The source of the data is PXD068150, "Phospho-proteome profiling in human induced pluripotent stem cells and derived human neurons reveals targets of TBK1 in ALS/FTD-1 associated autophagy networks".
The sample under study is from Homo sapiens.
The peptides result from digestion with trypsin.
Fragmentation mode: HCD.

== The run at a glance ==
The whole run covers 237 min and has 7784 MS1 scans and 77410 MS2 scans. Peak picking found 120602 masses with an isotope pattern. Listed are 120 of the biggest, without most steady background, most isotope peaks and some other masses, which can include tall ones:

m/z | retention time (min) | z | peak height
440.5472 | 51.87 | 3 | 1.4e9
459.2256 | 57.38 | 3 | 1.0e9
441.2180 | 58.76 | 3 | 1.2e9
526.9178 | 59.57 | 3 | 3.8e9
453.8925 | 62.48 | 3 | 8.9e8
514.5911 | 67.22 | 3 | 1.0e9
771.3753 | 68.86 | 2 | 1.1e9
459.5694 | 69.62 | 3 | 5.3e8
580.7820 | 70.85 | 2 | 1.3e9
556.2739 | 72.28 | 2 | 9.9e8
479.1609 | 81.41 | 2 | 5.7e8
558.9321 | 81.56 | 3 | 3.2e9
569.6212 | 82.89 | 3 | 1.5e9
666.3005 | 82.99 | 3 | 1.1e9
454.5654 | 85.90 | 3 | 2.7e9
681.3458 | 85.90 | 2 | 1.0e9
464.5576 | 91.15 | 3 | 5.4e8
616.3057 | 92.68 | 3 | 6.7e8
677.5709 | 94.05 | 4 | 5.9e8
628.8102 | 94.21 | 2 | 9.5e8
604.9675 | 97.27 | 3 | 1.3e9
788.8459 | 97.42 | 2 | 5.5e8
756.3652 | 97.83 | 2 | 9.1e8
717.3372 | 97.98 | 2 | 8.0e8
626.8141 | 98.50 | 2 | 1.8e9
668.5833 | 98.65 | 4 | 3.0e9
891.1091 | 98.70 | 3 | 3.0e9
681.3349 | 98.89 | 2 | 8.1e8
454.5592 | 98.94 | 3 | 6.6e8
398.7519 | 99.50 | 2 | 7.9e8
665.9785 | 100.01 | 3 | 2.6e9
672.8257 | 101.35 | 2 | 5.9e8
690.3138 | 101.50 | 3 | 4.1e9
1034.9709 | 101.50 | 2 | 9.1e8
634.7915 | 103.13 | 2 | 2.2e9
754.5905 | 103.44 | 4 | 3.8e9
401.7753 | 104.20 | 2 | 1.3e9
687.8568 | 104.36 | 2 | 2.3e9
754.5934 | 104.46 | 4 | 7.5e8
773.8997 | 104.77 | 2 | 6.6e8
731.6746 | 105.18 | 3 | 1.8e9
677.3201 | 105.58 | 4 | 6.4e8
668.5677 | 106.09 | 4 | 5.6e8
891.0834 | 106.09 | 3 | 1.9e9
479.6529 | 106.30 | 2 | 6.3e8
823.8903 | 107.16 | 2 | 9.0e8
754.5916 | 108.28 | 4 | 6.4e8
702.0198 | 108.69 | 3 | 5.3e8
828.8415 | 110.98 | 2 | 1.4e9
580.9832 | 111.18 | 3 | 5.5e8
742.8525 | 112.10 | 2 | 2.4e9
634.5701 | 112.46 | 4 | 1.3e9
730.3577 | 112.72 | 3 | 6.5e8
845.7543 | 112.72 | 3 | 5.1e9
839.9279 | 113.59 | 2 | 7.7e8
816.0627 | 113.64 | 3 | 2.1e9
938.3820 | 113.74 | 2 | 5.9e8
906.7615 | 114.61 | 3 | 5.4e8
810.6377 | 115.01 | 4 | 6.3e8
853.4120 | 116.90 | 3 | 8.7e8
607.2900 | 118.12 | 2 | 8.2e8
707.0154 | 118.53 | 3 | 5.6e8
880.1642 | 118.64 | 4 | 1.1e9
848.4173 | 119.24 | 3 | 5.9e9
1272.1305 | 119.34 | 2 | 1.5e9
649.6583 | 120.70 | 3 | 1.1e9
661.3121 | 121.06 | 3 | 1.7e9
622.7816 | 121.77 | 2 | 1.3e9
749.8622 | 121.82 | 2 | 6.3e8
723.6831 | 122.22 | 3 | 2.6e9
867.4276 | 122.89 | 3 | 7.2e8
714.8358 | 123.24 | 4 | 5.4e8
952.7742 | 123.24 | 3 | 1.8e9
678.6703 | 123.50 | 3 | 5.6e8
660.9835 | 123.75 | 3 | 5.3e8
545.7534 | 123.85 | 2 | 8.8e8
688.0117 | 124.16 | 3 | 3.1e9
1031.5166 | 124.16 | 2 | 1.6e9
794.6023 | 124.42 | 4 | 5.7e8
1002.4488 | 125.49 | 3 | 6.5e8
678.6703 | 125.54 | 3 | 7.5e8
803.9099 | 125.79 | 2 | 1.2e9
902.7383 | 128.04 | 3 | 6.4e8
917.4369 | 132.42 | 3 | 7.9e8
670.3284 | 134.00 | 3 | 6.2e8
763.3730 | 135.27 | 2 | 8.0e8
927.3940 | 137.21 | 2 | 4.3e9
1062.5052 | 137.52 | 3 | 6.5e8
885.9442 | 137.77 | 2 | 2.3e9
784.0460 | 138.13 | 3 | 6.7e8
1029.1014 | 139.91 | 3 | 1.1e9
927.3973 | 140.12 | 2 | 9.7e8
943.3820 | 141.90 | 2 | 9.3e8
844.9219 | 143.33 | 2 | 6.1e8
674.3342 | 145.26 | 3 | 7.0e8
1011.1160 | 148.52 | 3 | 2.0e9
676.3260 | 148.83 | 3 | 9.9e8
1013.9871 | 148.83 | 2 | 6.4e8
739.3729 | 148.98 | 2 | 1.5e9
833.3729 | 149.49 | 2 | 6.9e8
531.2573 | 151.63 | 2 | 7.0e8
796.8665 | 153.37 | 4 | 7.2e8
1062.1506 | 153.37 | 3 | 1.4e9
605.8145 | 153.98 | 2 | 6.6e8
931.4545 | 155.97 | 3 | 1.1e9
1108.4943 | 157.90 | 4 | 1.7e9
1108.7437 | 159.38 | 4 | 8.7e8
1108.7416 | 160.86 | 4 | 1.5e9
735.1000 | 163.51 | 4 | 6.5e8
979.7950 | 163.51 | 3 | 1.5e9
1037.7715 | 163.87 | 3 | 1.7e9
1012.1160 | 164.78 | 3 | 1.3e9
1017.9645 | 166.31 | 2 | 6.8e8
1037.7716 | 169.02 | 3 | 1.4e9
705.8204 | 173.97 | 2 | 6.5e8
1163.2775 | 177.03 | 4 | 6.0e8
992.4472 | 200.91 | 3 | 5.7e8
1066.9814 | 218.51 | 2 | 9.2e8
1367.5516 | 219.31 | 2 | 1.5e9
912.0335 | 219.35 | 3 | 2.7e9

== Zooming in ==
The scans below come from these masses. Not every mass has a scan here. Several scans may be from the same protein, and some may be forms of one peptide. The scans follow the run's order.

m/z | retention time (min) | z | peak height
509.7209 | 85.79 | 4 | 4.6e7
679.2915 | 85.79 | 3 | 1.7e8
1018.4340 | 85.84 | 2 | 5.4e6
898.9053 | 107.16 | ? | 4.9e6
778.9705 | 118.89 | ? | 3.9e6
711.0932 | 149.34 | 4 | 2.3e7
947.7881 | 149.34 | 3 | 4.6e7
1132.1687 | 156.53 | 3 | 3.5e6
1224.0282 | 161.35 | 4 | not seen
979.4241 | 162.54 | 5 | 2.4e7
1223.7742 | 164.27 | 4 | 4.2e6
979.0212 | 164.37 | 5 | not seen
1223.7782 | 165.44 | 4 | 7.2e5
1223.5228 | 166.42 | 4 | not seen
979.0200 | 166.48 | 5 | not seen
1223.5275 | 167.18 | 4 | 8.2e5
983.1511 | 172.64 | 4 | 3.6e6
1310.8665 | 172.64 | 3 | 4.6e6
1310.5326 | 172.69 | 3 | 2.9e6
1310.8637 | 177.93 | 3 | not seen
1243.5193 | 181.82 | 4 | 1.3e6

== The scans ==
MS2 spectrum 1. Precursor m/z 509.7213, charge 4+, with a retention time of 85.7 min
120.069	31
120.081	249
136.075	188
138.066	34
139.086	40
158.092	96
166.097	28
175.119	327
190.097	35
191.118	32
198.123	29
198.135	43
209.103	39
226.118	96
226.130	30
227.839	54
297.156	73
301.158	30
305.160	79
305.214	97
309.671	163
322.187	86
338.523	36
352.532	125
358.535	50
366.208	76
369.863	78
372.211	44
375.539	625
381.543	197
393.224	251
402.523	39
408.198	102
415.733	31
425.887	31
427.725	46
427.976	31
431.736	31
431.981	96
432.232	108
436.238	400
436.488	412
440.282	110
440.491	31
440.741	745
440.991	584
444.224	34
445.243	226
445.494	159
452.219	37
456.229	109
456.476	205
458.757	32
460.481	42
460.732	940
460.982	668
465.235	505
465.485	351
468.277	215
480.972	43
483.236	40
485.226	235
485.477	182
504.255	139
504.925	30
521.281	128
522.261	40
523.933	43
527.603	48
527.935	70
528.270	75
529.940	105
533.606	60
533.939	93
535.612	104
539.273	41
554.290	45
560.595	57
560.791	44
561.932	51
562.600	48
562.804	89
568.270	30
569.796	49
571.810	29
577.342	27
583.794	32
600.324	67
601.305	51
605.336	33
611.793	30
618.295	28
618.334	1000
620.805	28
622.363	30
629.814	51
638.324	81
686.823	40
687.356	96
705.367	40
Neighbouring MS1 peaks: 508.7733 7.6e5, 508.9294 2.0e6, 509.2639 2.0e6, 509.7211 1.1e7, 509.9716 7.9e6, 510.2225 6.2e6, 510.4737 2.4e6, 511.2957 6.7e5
Match: [TMTpro]-YHS[Phospho]RS[Phospho]RS[Phospho]PQAFR
Certainty: secure, 98%
Identified fragments: immonium F (120.081), immonium Y (136.075), y1-NH3+ (158.092), y1+ (175.119), int. PQA (297.156), y5-NH3++ (301.158), y2-NH3+ (305.160), whole tag (305.214), y5++ (309.671), y2+ (322.187), y3+ (393.224), b4-H3PO4++ (415.733), a1+ (440.282), int. PQAF (444.224), b1+ (468.277), precursor-H3PO4++++ (485.226), precursor-H3PO4++++ isotope (485.477), y4-NH3+ (504.255), y4+ (521.281), a2+ (577.342), y5-NH3+ (601.305), b2+ (605.336), y5+ (618.334), y6-H3PO4+ (687.356)

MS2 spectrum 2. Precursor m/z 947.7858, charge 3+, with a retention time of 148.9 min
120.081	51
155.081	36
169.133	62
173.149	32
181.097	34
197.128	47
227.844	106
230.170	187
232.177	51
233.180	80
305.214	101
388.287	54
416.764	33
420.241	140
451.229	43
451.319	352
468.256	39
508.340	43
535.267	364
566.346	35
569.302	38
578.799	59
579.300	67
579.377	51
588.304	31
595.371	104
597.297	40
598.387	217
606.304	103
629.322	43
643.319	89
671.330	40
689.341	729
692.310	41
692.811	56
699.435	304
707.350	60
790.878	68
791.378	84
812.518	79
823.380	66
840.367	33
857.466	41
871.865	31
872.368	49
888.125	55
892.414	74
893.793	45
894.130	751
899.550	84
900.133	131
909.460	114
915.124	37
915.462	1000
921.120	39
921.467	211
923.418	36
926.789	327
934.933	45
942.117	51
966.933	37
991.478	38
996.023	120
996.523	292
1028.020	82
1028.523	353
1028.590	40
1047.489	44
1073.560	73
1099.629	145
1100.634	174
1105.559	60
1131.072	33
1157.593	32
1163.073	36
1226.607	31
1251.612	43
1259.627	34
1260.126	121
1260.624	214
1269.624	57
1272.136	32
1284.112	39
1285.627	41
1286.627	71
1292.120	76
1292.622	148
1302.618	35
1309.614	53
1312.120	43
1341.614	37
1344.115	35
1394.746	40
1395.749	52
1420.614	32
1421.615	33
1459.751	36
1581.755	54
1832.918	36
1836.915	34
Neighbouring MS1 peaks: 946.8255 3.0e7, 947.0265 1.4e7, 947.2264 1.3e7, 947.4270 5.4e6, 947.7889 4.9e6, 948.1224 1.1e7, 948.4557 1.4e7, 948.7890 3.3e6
Match: [TMTpro]-DDAT[Phospho]PVRDEPM[Oxidation]DAESITFK[TMTpro]
Certainty: secure, 99%
Identified fragments: immonium F (120.081), whole tag (305.214), b1+ (420.241), y1+ (451.319), int. PVRD (468.256), b2+ (535.267), b8-H3PO4++ (578.799), b8-H3PO4++ isotope (579.300), int. PVRDE (597.297), y2+ (598.387), b3+ (606.304), b9-H3PO4++ (643.319), b4-H3PO4+ (689.341), b9++ (692.310), b9++ isotope (692.811), y3+ (699.435), y4+ (812.518), b12++ (871.865), b12++ isotope (872.368), y5+ (899.550), precursor-H3PO4+++ (915.124), precursor-NH3+++ (942.117), y15-CH4SO++ (996.023), y15++ (1028.020), y6+ (1028.590), y7+ (1099.629), y7+ isotope (1100.634), b9-H3PO4+ (1285.627), y10-CH4SO+ (1394.746), y10-CH4SO+ isotope (1395.749)

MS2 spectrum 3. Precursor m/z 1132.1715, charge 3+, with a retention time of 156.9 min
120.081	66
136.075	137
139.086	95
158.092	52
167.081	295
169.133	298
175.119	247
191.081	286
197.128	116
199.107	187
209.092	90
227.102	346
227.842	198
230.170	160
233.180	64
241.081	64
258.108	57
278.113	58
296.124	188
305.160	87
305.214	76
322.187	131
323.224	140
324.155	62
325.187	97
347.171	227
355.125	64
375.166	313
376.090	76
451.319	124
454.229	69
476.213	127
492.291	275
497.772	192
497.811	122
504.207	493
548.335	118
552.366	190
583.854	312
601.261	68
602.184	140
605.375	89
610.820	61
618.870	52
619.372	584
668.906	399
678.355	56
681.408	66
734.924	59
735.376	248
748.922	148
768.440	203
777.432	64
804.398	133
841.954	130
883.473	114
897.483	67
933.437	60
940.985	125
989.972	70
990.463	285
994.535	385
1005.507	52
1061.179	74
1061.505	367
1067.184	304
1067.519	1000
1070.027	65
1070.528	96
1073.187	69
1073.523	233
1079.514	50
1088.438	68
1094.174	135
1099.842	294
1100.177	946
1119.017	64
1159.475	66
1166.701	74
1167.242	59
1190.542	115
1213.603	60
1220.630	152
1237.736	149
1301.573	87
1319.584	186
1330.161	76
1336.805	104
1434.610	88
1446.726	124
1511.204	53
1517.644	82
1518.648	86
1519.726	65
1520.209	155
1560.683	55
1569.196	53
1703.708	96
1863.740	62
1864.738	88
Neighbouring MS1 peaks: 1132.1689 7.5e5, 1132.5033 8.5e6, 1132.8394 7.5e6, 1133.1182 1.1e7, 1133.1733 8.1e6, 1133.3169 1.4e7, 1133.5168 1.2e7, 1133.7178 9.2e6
Match: unassigned

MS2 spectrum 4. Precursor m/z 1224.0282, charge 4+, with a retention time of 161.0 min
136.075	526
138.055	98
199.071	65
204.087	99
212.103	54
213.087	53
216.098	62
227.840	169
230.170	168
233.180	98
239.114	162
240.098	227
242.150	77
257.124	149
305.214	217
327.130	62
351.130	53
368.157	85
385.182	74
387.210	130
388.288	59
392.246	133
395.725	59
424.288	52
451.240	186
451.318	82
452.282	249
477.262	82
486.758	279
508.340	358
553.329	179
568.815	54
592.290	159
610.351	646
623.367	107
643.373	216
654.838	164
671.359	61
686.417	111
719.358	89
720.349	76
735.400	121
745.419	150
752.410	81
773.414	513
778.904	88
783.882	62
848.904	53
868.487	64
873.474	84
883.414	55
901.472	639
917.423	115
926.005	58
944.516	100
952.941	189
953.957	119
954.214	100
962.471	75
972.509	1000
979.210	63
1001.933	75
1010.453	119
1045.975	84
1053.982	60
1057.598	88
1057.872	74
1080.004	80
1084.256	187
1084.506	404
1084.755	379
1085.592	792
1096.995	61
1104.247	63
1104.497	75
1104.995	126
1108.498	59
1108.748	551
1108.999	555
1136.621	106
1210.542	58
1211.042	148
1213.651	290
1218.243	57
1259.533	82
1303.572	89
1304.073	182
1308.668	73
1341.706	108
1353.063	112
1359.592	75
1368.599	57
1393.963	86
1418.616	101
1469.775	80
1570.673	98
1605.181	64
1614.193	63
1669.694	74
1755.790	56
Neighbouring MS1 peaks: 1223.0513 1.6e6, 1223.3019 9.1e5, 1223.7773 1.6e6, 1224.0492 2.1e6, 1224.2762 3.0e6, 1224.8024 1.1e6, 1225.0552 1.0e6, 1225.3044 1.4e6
Match: [TMTpro]-FTGYQAIQQQSSSETEGEGGNTADAS[Phospho]S[Phospho]EEEGDRVEEDGK[TMTpro] with an M+2 precursor
Certainty: uncertain, 50%
Other candidates: [TMTpro]-FTGYQAIQQQSSSETEGEGGNT[Phospho]ADAS[Phospho]SEEEGDRVEEDGK[TMTpro] with an M+2 precursor (outside chance, 5%); [TMTpro]-FTGYQAIQQQSSSETEGEGGNT[Phospho]ADASS[Phospho]EEEGDRVEEDGK[TMTpro] with an M+2 precursor (outside chance, 5%)
Identified fragments (best match): immonium Y (136.075), int. QS (216.098), int. IQ (242.150), int. QQ (257.124), whole tag (305.214), int. QQQ (385.182), a1+ (424.288), y1+ (451.318), b1+ (452.282), y2+ (508.340), b2+ (553.329), y7++ (568.815), b3+ (610.351), y3+ (623.367), y9++ (654.838), y10++ (719.358), a4+ (745.419), y4+ (752.410), b4+ (773.414), y11++ (783.882), a5+ (873.474), b5+ (901.472), a6+ (944.516), b6+ (972.509), y15-H3PO4++ (1001.933), a7+ (1057.598), b7+ (1085.592), y7+ (1136.621), b8+ (1213.651), y21-H3PO4++ (1259.533), y9+ (1308.668), b9+ (1341.706), b10+ (1469.775)

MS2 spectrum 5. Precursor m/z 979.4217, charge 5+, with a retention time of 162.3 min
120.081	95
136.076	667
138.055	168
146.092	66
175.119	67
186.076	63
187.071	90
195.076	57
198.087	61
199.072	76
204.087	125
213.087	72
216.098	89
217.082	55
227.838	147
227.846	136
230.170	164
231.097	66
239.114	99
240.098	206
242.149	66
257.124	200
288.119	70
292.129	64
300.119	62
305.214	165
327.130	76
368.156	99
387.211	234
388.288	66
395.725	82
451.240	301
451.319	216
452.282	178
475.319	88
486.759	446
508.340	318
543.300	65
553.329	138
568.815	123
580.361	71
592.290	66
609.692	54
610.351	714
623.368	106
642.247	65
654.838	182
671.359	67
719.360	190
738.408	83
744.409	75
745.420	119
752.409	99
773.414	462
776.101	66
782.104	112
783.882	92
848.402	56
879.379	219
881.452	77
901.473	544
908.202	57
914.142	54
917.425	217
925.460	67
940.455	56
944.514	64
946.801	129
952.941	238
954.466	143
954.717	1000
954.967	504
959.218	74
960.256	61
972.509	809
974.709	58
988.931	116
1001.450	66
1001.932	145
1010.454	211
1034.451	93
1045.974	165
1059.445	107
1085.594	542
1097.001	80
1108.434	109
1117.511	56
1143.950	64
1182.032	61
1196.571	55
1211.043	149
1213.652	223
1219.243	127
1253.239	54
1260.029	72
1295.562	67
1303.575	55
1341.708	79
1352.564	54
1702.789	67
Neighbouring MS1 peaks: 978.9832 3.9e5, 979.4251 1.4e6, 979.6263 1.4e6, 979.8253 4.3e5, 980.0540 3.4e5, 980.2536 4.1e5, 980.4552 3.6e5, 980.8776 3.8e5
Match: [TMTpro]-FTGYQAIQQQSSSETEGEGGNTADAS[Phospho]S[Phospho]EEEGDRVEEDGK[TMTpro] with an M+2 precursor
Certainty: uncertain, 60%
Other candidates: [TMTpro]-FTGYQAIQQQSSSETEGEGGN[Deamidated]TADAS[Phospho]S[Phospho]EEEGDRVEEDGK[TMTpro] with an M+1 precursor (outside chance, 30%); [TMTpro]-FTGYQAIQQQ[Deamidated]SSSETEGEGGNTADAS[Phospho]S[Phospho]EEEGDRVEEDGK[TMTpro] with an M+1 precursor (outside chance, 10%)
Identified fragments (best match): immonium F (120.081), immonium Y (136.076), int. EG (187.071), int. QS-H2O (198.087), int. SE-H2O (199.072), int. ET-H2O (213.087), int. QS (216.098), int. SE (217.082), int. ET (231.097), int. IQ (242.149), int. QQ (257.124), int. TEG (288.119), int. YQ (292.129), whole tag (305.214), y1+ (451.319), b1+ (452.282), y2+ (508.340), b2+ (553.329), y7++ (568.815), b3+ (610.351), y3+ (623.368), y9++ (654.838), y10++ (719.360), a4+ (745.420), y4+ (752.409), b4+ (773.414), y11++ (783.882), y12++ (848.402), y5+ (881.452), b5+ (901.473), a6+ (944.514), b6+ (972.509), y15-H3PO4++ (1001.932), y16-H3PO4++ (1059.445), b7+ (1085.594), y16++ (1108.434), y17++ (1143.950), b8+ (1213.652), b9+ (1341.708), y23-H3PO4++ (1352.564)

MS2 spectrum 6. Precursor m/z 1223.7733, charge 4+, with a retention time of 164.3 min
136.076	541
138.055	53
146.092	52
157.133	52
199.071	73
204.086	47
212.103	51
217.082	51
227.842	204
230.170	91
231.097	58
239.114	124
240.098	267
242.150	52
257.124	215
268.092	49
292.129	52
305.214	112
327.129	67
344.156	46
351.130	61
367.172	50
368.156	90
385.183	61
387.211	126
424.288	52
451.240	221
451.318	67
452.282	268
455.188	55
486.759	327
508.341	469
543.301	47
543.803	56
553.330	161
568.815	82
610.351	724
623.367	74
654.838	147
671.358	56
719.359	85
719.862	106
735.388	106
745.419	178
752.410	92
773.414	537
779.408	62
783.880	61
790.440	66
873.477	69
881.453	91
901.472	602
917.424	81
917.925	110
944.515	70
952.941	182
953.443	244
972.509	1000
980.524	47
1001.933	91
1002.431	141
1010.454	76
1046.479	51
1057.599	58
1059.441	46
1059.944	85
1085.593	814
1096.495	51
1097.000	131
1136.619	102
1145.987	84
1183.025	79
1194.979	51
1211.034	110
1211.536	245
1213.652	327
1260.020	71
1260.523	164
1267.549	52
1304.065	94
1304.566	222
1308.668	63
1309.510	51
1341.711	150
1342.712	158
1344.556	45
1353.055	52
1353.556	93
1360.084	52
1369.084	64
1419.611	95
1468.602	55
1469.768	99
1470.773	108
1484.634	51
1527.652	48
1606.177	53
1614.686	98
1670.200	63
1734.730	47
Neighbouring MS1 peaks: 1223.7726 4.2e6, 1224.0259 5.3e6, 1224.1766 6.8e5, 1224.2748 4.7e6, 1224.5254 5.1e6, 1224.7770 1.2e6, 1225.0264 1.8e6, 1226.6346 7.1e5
Match: [TMTpro]-FTGYQAIQQQSSSETEGEGGNTADAS[Phospho]S[Phospho]EEEGDRVEEDGK[TMTpro] with an M+1 precursor
Certainty: uncertain, 60%
Identified fragments: immonium Y (136.076), int. SE-H2O (199.071), int. SE (217.082), int. ET (231.097), int. IQ (242.150), int. QQ (257.124), int. YQ (292.129), whole tag (305.214), int. QQS (344.156), int. QQQ (385.183), a1+ (424.288), y1+ (451.318), b1+ (452.282), y2+ (508.341), b2+ (553.330), y7++ (568.815), b3+ (610.351), y3+ (623.367), y9++ (654.838), y10++ (719.359), y10++ isotope (719.862), y4-NH3+ (735.388), a4+ (745.419), y4+ (752.410), b4+ (773.414), y11++ (783.880), a5+ (873.477), y5+ (881.453), b5+ (901.472), a6+ (944.515), b6+ (972.509), y6+ (980.524), y15-H3PO4++ (1001.933), y15-H3PO4++ isotope (1002.431), a7+ (1057.599), y16-H3PO4++ (1059.441), y16-H3PO4++ isotope (1059.944), b7+ (1085.593), y7+ (1136.619), b8+ (1213.652), y9+ (1308.668), b9+ (1341.711), b9+ isotope (1342.712), b10+ (1469.768), b10+ isotope (1470.773)

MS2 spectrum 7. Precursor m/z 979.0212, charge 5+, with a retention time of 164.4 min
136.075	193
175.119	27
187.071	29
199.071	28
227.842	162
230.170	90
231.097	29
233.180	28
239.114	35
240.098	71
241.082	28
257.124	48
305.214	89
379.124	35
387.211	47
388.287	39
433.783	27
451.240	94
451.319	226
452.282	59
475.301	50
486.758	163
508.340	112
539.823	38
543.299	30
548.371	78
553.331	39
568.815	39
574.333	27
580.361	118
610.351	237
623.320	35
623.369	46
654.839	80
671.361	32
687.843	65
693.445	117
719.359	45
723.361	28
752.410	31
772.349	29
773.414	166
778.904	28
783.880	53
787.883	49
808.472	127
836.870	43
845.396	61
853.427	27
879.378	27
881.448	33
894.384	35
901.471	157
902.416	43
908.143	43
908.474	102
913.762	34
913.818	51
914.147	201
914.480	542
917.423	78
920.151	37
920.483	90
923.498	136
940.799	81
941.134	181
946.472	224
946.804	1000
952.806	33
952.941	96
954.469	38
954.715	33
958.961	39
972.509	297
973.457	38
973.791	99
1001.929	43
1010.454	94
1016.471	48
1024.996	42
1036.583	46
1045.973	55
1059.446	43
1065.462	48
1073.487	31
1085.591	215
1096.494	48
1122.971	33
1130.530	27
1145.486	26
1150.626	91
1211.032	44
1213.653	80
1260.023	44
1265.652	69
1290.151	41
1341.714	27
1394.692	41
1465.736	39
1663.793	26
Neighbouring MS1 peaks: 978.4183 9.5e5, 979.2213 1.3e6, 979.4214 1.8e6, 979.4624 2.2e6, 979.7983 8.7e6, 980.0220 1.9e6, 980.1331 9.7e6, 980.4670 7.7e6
Match: [TMTpro]-FTGYQAIQQQSSSETEGEGGNTADAS[Phospho]S[Phospho]EEEGDRVEEDGK[TMTpro]
Certainty: probable, 90%
Identified fragments: immonium Y (136.075), whole tag (305.214), y1+ (451.319), b1+ (452.282), y2+ (508.340), b2+ (553.331), y7++ (568.815), b3+ (610.351), y3+ (623.369), y9++ (654.839), y10++ (719.359), y4+ (752.410), b4+ (773.414), y11++ (783.880), y5+ (881.448), b5+ (901.471), b6+ (972.509), y15-H3PO4++ (1001.929), y16-H3PO4++ (1059.446), b7+ (1085.591), y18-H3PO4++ (1145.486), b8+ (1213.653), b9+ (1341.714)

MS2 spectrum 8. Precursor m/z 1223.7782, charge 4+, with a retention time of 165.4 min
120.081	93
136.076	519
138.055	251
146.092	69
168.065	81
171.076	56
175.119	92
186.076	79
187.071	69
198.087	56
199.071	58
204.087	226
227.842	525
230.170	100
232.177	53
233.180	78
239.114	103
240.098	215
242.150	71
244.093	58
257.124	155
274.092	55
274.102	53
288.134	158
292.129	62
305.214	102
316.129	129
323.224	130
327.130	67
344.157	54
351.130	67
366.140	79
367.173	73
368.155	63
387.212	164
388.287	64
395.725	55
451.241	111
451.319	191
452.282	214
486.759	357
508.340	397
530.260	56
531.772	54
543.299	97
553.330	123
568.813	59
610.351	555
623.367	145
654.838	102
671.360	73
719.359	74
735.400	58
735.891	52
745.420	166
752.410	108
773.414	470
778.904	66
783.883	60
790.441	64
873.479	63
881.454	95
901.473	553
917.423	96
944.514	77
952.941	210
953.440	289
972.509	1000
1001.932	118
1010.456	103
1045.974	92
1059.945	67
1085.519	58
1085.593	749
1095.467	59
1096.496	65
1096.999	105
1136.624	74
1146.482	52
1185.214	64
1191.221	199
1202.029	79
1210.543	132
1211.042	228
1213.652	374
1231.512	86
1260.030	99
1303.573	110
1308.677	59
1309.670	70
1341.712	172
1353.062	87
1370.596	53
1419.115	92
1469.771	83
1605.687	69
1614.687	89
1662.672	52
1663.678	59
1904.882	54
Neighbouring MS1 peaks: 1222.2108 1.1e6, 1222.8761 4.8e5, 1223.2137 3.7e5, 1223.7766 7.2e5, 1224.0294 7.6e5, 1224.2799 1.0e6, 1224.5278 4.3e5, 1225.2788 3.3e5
Match: [TMTpro]-FTGYQAIQQQSSSETEGEGGNTADAS[Phospho]S[Phospho]EEEGDRVEEDGK[TMTpro] with an M+1 precursor
Certainty: outside chance, 35%
Other candidates: [TMTpro]-FTGYQAIQQQSSSETEGEGGN[Deamidated]TADAS[Phospho]S[Phospho]EEEGDRVEEDGK[TMTpro] (outside chance, 5%); [TMTpro]-FTGYQAIQQQSSS[Phospho]ETEGEGGNTADAS[Phospho]SEEEGDRVEEDGK[TMTpro] with an M+1 precursor (outside chance, 5%); [TMTpro]-FTGYQAIQQQSSS[Phospho]ETEGEGGNTADASS[Phospho]EEEGDRVEEDGK[TMTpro] with an M+1 precursor (outside chance, 5%)
Identified fragments (best match): immonium F (120.081), immonium Y (136.076), int. EG (187.071), int. IQ (242.150), int. GEG (244.093), int. QQ (257.124), int. YQ (292.129), whole tag (305.214), int. QQS (344.157), y1+ (451.319), b1+ (452.282), y2+ (508.340), b2+ (553.330), y7++ (568.813), b3+ (610.351), y3+ (623.367), y9++ (654.838), y10++ (719.359), a4+ (745.420), y4+ (752.410), b4+ (773.414), y11++ (783.883), a5+ (873.479), y5+ (881.454), b5+ (901.473), a6+ (944.514), b6+ (972.509), y15-H3PO4++ (1001.932), b7+ (1085.593), y7+ (1136.624), b8+ (1213.652), y9+ (1308.677), y9+ isotope (1309.670), b9+ (1341.712), b10+ (1469.771), y29-H3PO4++ (1662.672)

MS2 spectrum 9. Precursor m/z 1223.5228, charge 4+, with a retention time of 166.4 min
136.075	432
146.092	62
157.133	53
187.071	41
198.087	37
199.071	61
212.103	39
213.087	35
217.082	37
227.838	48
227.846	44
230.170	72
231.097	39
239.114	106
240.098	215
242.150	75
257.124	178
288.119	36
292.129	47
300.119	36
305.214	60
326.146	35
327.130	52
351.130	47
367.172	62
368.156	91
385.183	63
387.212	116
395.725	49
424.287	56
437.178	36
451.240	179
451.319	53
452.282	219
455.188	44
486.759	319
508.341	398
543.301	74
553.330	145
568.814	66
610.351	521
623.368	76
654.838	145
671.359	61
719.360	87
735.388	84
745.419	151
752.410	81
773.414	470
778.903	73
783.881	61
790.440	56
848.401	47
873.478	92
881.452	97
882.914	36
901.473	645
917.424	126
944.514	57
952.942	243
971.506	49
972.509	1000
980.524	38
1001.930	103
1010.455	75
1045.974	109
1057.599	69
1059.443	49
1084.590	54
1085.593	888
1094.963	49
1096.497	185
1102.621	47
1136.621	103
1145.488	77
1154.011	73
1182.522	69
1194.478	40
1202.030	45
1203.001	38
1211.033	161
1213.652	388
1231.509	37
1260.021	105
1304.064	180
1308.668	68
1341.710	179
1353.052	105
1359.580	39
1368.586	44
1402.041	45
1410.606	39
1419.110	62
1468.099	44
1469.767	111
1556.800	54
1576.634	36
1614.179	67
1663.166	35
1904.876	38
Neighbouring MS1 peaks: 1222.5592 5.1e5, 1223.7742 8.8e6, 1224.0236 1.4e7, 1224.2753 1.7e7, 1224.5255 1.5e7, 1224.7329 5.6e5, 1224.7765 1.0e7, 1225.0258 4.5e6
The same neutral mass as scan 7, in a different charge state, but 2 min later. Recurring here: scan 7's y2+, y3+, y4+, y5+, y7++, y9++, y10++ and y11++.
Match: [TMTpro]-FTGYQAIQQQSSSETEGEGGNTADAS[Phospho]S[Phospho]EEEGDRVEEDGK[TMTpro]
Certainty: secure, 98%
Identified fragments: immonium Y (136.075), int. EG (187.071), int. SE-H2O (199.071), int. ET-H2O (213.087), int. SE (217.082), int. ET (231.097), int. IQ (242.150), int. QQ (257.124), int. TEG (288.119), int. YQ (292.129), whole tag (305.214), int. QQQ (385.183), a1+ (424.287), y1+ (451.319), b1+ (452.282), y2+ (508.341), b2+ (553.330), y7++ (568.814), b3+ (610.351), y3+ (623.368), y9++ (654.838), y10++ (719.360), y4-NH3+ (735.388), a4+ (745.419), y4+ (752.410), b4+ (773.414), y11++ (783.881), y12++ (848.401), a5+ (873.478), y5+ (881.452), y13-H3PO4++ (882.914), b5+ (901.473), a6+ (944.514), b6+ (972.509), y6+ (980.524), y15-H3PO4++ (1001.930), a7+ (1057.599), y16-H3PO4++ (1059.443), b7+ (1085.593), y17-H3PO4++ (1094.963), y7+ (1136.621), y18-H3PO4++ (1145.488), y18++ (1194.478), b8+ (1213.652), y9+ (1308.668), b9+ (1341.710), b10+ (1469.767), b11+ (1556.800)

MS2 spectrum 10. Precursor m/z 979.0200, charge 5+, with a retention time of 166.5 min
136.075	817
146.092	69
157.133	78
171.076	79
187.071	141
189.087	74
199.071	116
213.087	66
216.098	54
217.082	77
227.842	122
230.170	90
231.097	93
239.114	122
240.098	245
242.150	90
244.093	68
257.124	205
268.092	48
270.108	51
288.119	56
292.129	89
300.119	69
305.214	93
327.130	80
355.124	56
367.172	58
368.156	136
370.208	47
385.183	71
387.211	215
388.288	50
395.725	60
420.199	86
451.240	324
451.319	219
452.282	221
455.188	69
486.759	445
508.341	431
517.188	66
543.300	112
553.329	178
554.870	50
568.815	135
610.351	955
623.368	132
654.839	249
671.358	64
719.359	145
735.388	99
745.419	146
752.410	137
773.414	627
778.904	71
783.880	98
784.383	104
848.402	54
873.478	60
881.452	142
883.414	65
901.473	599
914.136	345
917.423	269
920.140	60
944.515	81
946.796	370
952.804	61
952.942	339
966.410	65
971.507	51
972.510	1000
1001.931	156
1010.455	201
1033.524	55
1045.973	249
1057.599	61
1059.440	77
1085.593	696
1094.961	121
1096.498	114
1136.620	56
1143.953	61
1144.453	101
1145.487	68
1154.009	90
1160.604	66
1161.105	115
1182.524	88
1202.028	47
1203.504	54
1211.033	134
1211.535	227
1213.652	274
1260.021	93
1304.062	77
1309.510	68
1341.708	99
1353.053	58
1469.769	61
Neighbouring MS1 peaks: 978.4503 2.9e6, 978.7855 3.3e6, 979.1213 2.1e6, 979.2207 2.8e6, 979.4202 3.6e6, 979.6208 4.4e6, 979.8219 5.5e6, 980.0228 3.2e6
Same neutral mass as scan 9, in a different charge state and at about the same time. Shared peaks include scan 9's y4+, y5+, y7+, y7++, y9++, y10++, y11++ and y12++.
Match: [TMTpro]-FTGYQAIQQQSSSETEGEGGNTADAS[Phospho]S[Phospho]EEEGDRVEEDGK[TMTpro]
Certainty: secure, 99%
Identified fragments: immonium Y (136.075), int. EG (187.071), int. SE-CO (189.087), int. SE-H2O (199.071), int. ET-H2O (213.087), int. QS (216.098), int. SE (217.082), int. ET (231.097), int. IQ (242.150), int. GEG (244.093), int. QQ (257.124), int. TEG-H2O (270.108), int. TEG (288.119), int. YQ (292.129), whole tag (305.214), int. IQQ (370.208), int. QQQ (385.183), y1+ (451.319), b1+ (452.282), y2+ (508.341), b2+ (553.329), y7++ (568.815), b3+ (610.351), y3+ (623.368), y9++ (654.839), y10++ (719.359), y4-NH3+ (735.388), a4+ (745.419), y4+ (752.410), b4+ (773.414), y11++ (783.880), y11++ isotope (784.383), y12++ (848.402), a5+ (873.478), y5+ (881.452), b5+ (901.473), a6+ (944.515), y14-H3PO4++ (966.410), b6+ (972.510), y15-H3PO4++ (1001.931), a7+ (1057.599), y16-H3PO4++ (1059.440), b7+ (1085.593), y17-H3PO4++ (1094.961), y7+ (1136.620), y17++ (1143.953), y17++ isotope (1144.453), y18-H3PO4++ (1145.487), b8+ (1213.652), b9+ (1341.708), b10+ (1469.769)

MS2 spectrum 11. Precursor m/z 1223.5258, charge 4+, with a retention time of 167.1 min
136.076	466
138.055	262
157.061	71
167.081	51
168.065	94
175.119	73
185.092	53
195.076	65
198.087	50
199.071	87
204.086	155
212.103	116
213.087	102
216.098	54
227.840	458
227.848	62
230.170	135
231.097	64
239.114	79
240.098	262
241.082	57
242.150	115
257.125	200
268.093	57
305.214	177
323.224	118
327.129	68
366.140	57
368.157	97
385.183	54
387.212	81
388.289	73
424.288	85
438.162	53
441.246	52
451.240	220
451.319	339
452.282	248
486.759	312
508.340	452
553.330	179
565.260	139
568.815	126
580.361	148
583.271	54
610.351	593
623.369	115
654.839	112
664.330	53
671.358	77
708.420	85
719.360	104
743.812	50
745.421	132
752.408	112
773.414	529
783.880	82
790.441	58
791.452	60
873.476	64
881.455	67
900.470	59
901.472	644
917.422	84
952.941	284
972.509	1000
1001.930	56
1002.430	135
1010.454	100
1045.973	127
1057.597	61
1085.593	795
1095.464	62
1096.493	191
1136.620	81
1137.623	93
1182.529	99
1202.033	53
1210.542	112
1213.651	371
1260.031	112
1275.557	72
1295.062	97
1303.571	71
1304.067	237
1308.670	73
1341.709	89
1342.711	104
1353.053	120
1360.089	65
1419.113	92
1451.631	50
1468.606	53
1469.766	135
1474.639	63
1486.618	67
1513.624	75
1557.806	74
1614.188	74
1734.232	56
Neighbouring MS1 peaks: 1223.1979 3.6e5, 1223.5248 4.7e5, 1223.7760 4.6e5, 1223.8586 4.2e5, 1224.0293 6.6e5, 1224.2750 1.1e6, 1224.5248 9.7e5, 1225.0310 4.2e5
Match: [TMTpro]-FTGYQAIQQQSSSETEGEGGNTADAS[Phospho]S[Phospho]EEEGDRVEEDGK[TMTpro]
Certainty: outside chance, 30%
Other candidates: [TMTpro]-FTGYQAIQQQSS[Phospho]S[Phospho]ETEGEGGNTADASSEEEGDRVEEDGK[TMTpro] (outside chance, 5%); [TMTpro]-FTGYQAIQQQSSS[Phospho]ETEGEGGNTADAS[Phospho]SEEEGDRVEEDGK[TMTpro] (outside chance, 5%); [TMTpro]-FTGYQAIQQQSS[Phospho]SETEGEGGNTADAS[Phospho]SEEEGDRVEEDGK[TMTpro] (outside chance, 5%)
Identified fragments (best match): immonium Y (136.076), int. QS-H2O (198.087), int. ET-H2O (213.087), int. QS (216.098), int. ET (231.097), int. IQ (242.150), int. QQ (257.125), whole tag (305.214), int. QQQ (385.183), a1+ (424.288), int. QAIQ (441.246), y1+ (451.319), b1+ (452.282), y2+ (508.340), b2+ (553.330), y7++ (568.815), b3+ (610.351), y3+ (623.369), y9++ (654.839), y10++ (719.360), a4+ (745.421), y4+ (752.408), b4+ (773.414), y11++ (783.880), a5+ (873.476), y5+ (881.455), b5+ (901.472), b6+ (972.509), y15-H3PO4++ (1001.930), a7+ (1057.597), b7+ (1085.593), y7+ (1136.620), y7+ isotope (1137.623), b8+ (1213.651), y9+ (1308.670), b9+ (1341.709), b9+ isotope (1342.711), b10+ (1469.766)

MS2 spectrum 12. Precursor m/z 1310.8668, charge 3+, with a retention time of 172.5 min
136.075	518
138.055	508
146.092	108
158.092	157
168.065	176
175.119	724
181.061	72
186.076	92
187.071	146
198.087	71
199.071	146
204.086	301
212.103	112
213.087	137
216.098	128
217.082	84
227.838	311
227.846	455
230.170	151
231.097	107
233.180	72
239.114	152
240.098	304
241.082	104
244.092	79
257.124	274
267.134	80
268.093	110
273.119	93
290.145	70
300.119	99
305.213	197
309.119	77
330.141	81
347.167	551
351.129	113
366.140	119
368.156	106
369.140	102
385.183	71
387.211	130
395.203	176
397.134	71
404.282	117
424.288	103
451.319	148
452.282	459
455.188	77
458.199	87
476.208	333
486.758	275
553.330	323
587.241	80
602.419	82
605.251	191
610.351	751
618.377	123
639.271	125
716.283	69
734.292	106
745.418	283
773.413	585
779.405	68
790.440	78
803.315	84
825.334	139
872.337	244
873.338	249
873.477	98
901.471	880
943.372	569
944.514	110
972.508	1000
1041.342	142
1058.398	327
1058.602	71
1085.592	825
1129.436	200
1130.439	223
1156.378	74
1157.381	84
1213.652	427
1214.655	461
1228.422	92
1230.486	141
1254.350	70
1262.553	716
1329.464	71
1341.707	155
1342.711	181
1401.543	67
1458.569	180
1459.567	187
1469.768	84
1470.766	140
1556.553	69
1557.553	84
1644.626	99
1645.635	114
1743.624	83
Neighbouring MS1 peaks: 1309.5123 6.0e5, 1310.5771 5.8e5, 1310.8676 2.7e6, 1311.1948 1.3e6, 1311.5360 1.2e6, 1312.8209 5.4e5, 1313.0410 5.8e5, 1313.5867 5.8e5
Match: [TMTpro]-FTGYQAIQQQSSSETEGEGGNTADAS[Phospho]S[Phospho]EEEGDR with an M+1 precursor
Certainty: secure, 98%
Identified fragments: immonium Y (136.075), y1-NH3+ (158.092), y1+ (175.119), int. EG (187.071), int. QS-H2O (198.087), int. SE-H2O (199.071), int. ET-H2O (213.087), int. QS (216.098), int. SE (217.082), int. ET (231.097), int. GEG (244.092), int. QQ (257.124), y2-NH3+ (273.119), y2+ (290.145), whole tag (305.213), y3-NH3+ (330.141), y3+ (347.167), int. QQQ (385.183), a1+ (424.288), b1+ (452.282), y4-H2O+ (458.199), y4+ (476.208), b2+ (553.330), y5-H2O+ (587.241), y5+ (605.251), b3+ (610.351), y6-H2O+ (716.283), y6+ (734.292), a4+ (745.418), b4+ (773.413), y7-H3PO4+ (803.315), a5+ (873.477), b5+ (901.471), a6+ (944.514), b6+ (972.508), y9-H3PO4+ (1041.342), b7+ (1085.592), y10-H3PO4+ (1156.378), y10-H3PO4+ isotope (1157.381), b8+ (1213.652), b8+ isotope (1214.655), y10+ (1254.350), b9+ (1341.707), b9+ isotope (1342.711), b10+ (1469.768), b10+ isotope (1470.766), y15-H3PO4+ (1556.553), y15-H3PO4+ isotope (1557.553)

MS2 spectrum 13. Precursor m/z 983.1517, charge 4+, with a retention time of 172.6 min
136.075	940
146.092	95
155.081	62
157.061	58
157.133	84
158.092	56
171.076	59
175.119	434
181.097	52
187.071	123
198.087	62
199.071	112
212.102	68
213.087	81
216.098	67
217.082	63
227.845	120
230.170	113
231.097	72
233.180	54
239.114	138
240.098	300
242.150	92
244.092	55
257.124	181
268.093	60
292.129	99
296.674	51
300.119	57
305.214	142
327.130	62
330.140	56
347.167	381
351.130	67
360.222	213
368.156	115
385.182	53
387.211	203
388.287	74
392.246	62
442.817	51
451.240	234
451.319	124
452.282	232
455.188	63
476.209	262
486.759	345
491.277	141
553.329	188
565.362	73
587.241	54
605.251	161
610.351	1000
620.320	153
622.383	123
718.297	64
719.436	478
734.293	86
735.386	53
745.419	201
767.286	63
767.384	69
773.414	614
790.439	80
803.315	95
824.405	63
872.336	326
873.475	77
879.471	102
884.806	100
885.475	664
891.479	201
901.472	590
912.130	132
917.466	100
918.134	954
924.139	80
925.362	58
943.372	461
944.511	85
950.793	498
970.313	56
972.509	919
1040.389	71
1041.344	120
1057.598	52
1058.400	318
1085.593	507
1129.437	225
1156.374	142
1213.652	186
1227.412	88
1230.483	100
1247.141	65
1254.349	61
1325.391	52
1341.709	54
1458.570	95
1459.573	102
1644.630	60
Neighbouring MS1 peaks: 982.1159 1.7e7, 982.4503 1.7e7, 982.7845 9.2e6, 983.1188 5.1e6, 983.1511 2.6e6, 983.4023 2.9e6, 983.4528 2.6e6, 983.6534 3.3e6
Against scan 9, this peptide measures about 961.48 Da lighter. Shared peaks include that scan's b2+, b3+, b4+, b5+, b6+, b7+, b8+ and b9+.
Match: [TMTpro]-FTGYQAIQQQSSSETEGEGGNTADAS[Phospho]S[Phospho]EEEGDR
Certainty: secure, 99%
Identified fragments: immonium Y (136.075), y1-NH3+ (158.092), y1+ (175.119), int. EG (187.071), int. QS-H2O (198.087), int. SE-H2O (199.071), int. ET-H2O (213.087), int. QS (216.098), int. SE (217.082), int. ET (231.097), int. IQ (242.150), int. GEG (244.092), int. QQ (257.124), int. YQ (292.129), whole tag (305.214), y3-NH3+ (330.140), y3+ (347.167), int. QQQ (385.182), b1+ (452.282), y4+ (476.209), b2+ (553.329), y5-H2O+ (587.241), y5+ (605.251), b3+ (610.351), y6+ (734.293), a4+ (745.419), b4+ (773.414), y7-H3PO4+ (803.315), a5+ (873.475), b5+ (901.472), a6+ (944.511), y8-H3PO4+ (970.313), b6+ (972.509), y9-H3PO4+ (1041.344), a7+ (1057.598), b7+ (1085.593), y10-H3PO4+ (1156.374), b8+ (1213.652), y11-H3PO4+ (1227.412), y10+ (1254.349), y11+ (1325.391), b9+ (1341.709)

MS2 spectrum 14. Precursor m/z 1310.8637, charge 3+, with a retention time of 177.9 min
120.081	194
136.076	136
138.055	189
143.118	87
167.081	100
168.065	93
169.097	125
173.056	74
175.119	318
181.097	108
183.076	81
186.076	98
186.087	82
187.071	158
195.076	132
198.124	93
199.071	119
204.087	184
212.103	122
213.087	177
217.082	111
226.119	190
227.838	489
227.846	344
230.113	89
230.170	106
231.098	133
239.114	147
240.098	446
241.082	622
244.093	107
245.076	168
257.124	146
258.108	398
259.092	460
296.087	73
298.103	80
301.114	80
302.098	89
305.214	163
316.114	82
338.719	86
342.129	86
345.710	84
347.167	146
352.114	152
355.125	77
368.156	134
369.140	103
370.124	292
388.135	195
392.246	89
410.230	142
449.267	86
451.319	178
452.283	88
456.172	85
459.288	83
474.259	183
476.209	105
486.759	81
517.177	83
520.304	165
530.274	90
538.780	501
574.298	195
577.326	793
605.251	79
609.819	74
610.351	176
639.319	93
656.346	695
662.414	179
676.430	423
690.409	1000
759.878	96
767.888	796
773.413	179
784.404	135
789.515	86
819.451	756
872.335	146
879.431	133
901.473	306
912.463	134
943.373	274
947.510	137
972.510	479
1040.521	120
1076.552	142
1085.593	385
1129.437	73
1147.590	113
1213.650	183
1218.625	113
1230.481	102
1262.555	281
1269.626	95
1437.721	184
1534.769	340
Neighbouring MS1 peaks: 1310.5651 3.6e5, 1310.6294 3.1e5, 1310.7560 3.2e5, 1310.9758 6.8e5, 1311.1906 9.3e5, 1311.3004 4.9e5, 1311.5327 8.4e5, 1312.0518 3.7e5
Match: [TMTpro]-FTGYQAIQQQSSSETEGEGGNTADAS[Phospho]S[Phospho]EEEGDR with an M+1 precursor
Certainty: outside chance, 25%
Other candidates: [TMTpro]-FTGYQAIQQQS[Phospho]SSETEGEGGNTADAS[Phospho]SEEEGDR with an M+1 precursor (outside chance, 5%); [TMTpro]-FTGYQAIQQQSSSETEGEGGNT[Phospho]ADAS[Phospho]SEEEGDR with an M+1 precursor (outside chance, 5%); [TMTpro]-FTGYQAIQQQSS[Phospho]SETEGEGGNTADAS[Phospho]SEEEGDR with an M+1 precursor (outside chance, 5%)
Identified fragments (best match): immonium F (120.081), immonium Y (136.076), y1+ (175.119), whole tag (305.214), y3+ (347.167), b1+ (452.283), y4+ (476.209), y5+ (605.251), b3+ (610.351), b4+ (773.413), b5+ (901.473), b6+ (972.510), b7+ (1085.593), b8+ (1213.650)

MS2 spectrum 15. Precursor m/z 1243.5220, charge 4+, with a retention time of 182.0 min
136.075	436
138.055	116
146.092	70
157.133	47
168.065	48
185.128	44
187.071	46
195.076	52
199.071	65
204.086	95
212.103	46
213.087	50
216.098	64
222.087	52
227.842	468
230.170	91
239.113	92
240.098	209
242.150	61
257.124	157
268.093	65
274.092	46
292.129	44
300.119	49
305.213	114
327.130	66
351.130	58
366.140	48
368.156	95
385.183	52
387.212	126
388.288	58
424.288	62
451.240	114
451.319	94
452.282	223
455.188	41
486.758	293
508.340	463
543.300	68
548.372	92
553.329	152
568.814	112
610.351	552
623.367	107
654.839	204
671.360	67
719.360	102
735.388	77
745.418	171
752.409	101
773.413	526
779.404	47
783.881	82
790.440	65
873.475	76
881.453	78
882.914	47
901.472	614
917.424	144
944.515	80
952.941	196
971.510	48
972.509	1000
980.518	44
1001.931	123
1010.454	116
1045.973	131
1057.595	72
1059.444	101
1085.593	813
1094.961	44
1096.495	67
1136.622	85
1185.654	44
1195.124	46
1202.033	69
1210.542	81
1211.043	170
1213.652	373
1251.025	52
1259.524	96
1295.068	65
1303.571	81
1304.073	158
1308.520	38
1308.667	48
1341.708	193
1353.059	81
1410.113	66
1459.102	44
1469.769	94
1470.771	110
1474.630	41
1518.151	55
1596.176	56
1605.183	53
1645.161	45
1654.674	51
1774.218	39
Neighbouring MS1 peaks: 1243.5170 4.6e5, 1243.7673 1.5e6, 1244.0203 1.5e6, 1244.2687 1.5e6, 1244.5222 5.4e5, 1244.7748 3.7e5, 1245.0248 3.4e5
Match: [TMTpro]-FTGYQAIQQQSSS[Phospho]ETEGEGGNTADAS[Phospho]S[Phospho]EEEGDRVEEDGK[TMTpro]
Certainty: outside chance, 30%
Other candidates: [TMTpro]-FTGYQAIQQQSS[Phospho]SETEGEGGNTADAS[Phospho]S[Phospho]EEEGDRVEEDGK[TMTpro] (outside chance, 30%); [TMTpro]-FTGYQAIQQQS[Phospho]SSETEGEGGNTADAS[Phospho]S[Phospho]EEEGDRVEEDGK[TMTpro] (outside chance, 15%); [TMTpro]-FTGYQAIQQQSSSET[Phospho]EGEGGNTADAS[Phospho]S[Phospho]EEEGDRVEEDGK[TMTpro] (outside chance, 15%)
Identified fragments (best match): immonium Y (136.075), int. AI-CO (157.133), int. AI (185.128), int. EG (187.071), int. QS (216.098), int. IQ (242.150), int. QQ (257.124), int. YQ (292.129), whole tag (305.213), int. QQQ (385.183), a1+ (424.288), y1+ (451.319), b1+ (452.282), y2+ (508.340), b2+ (553.329), y7++ (568.814), b3+ (610.351), y3+ (623.367), y9++ (654.839), y10++ (719.360), y4-NH3+ (735.388), a4+ (745.418), y4+ (752.409), b4+ (773.413), y11++ (783.881), a5+ (873.475), y5+ (881.453), y13-H3PO4++ (882.914), b5+ (901.472), a6+ (944.515), b6+ (972.509), y6+ (980.518), y15-H3PO4++ (1001.931), a7+ (1057.595), y16-H3PO4++ (1059.444), b7+ (1085.593), y17-H3PO4++ (1094.961), y7+ (1136.622), a8+ (1185.654), b8+ (1213.652), y21-H3PO4++ (1259.524), y21++ (1308.520), y9+ (1308.667), b9+ (1341.708), b10+ (1469.769), b10+ isotope (1470.771)

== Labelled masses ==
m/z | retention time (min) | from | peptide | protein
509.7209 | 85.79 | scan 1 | [TMTpro]-YHS[Phospho]RS[Phospho]RS[Phospho]PQAFR | RBBP6
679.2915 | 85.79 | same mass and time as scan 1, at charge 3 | [TMTpro]-YHS[Phospho]RS[Phospho]RS[Phospho]PQAFR | RBBP6
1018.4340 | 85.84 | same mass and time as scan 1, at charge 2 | [TMTpro]-YHS[Phospho]RS[Phospho]RS[Phospho]PQAFR | RBBP6
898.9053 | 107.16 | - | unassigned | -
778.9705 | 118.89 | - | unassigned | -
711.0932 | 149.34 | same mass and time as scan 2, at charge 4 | [TMTpro]-DDAT[Phospho]PVRDEPM[Oxidation]DAESITFK[TMTpro] | RBBP6
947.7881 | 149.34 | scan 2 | [TMTpro]-DDAT[Phospho]PVRDEPM[Oxidation]DAESITFK[TMTpro] | RBBP6
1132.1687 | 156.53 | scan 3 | unassigned | -
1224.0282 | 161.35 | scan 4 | [TMTpro]-FTGYQAIQQQSSSETEGEGGNTADAS[Phospho]S[Phospho]EEEGDRVEEDGK[TMTpro] with an M+2 precursor (uncertain) | HDGFL3, if the peptide is right
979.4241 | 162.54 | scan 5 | [TMTpro]-FTGYQAIQQQSSSETEGEGGNTADAS[Phospho]S[Phospho]EEEGDRVEEDGK[TMTpro] with an M+2 precursor (uncertain) | HDGFL3
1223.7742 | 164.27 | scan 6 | [TMTpro]-FTGYQAIQQQSSSETEGEGGNTADAS[Phospho]S[Phospho]EEEGDRVEEDGK[TMTpro] with an M+1 precursor (uncertain) | HDGFL3, if the peptide is right
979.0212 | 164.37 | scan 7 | [TMTpro]-FTGYQAIQQQSSSETEGEGGNTADAS[Phospho]S[Phospho]EEEGDRVEEDGK[TMTpro] | HDGFL3
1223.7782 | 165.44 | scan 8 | [TMTpro]-FTGYQAIQQQSSSETEGEGGNTADAS[Phospho]S[Phospho]EEEGDRVEEDGK[TMTpro] with an M+1 precursor (only a guess) | HDGFL3, if the peptide is right
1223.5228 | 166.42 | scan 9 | [TMTpro]-FTGYQAIQQQSSSETEGEGGNTADAS[Phospho]S[Phospho]EEEGDRVEEDGK[TMTpro] | HDGFL3
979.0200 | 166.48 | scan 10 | [TMTpro]-FTGYQAIQQQSSSETEGEGGNTADAS[Phospho]S[Phospho]EEEGDRVEEDGK[TMTpro] | HDGFL3
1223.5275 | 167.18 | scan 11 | [TMTpro]-FTGYQAIQQQSSSETEGEGGNTADAS[Phospho]S[Phospho]EEEGDRVEEDGK[TMTpro] (only a guess) | HDGFL3, if the peptide is right
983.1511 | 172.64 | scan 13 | [TMTpro]-FTGYQAIQQQSSSETEGEGGNTADAS[Phospho]S[Phospho]EEEGDR | HDGFL3
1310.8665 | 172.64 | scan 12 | [TMTpro]-FTGYQAIQQQSSSETEGEGGNTADAS[Phospho]S[Phospho]EEEGDR with an M+1 precursor | HDGFL3
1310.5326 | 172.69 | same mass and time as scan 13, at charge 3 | [TMTpro]-FTGYQAIQQQSSSETEGEGGNTADAS[Phospho]S[Phospho]EEEGDR | HDGFL3
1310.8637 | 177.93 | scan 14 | [TMTpro]-FTGYQAIQQQSSSETEGEGGNTADAS[Phospho]S[Phospho]EEEGDR with an M+1 precursor (only a guess) | HDGFL3, if the peptide is right
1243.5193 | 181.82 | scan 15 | [TMTpro]-FTGYQAIQQQSSS[Phospho]ETEGEGGNTADAS[Phospho]S[Phospho]EEEGDRVEEDGK[TMTpro] (site uncertain) | HDGFL3

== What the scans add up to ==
- Scans 1 and 2: 2 peptides of E3 ubiquitin-protein ligase RBBP6 (RBBP6, Q7Z6E9). These scans cover residues 766-777 and 981-999 of its 1792 residues.
- Scans 5, 7, 9, 10, 12, 13 and 15: 2 peptides of Hepatoma-derived growth factor-related protein 3 (HDGFL3, Q9Y3E1). These scans cover residues 96-134 of its 203 residues. Scans 4, 6, 8, 11 and 14 may belong here too.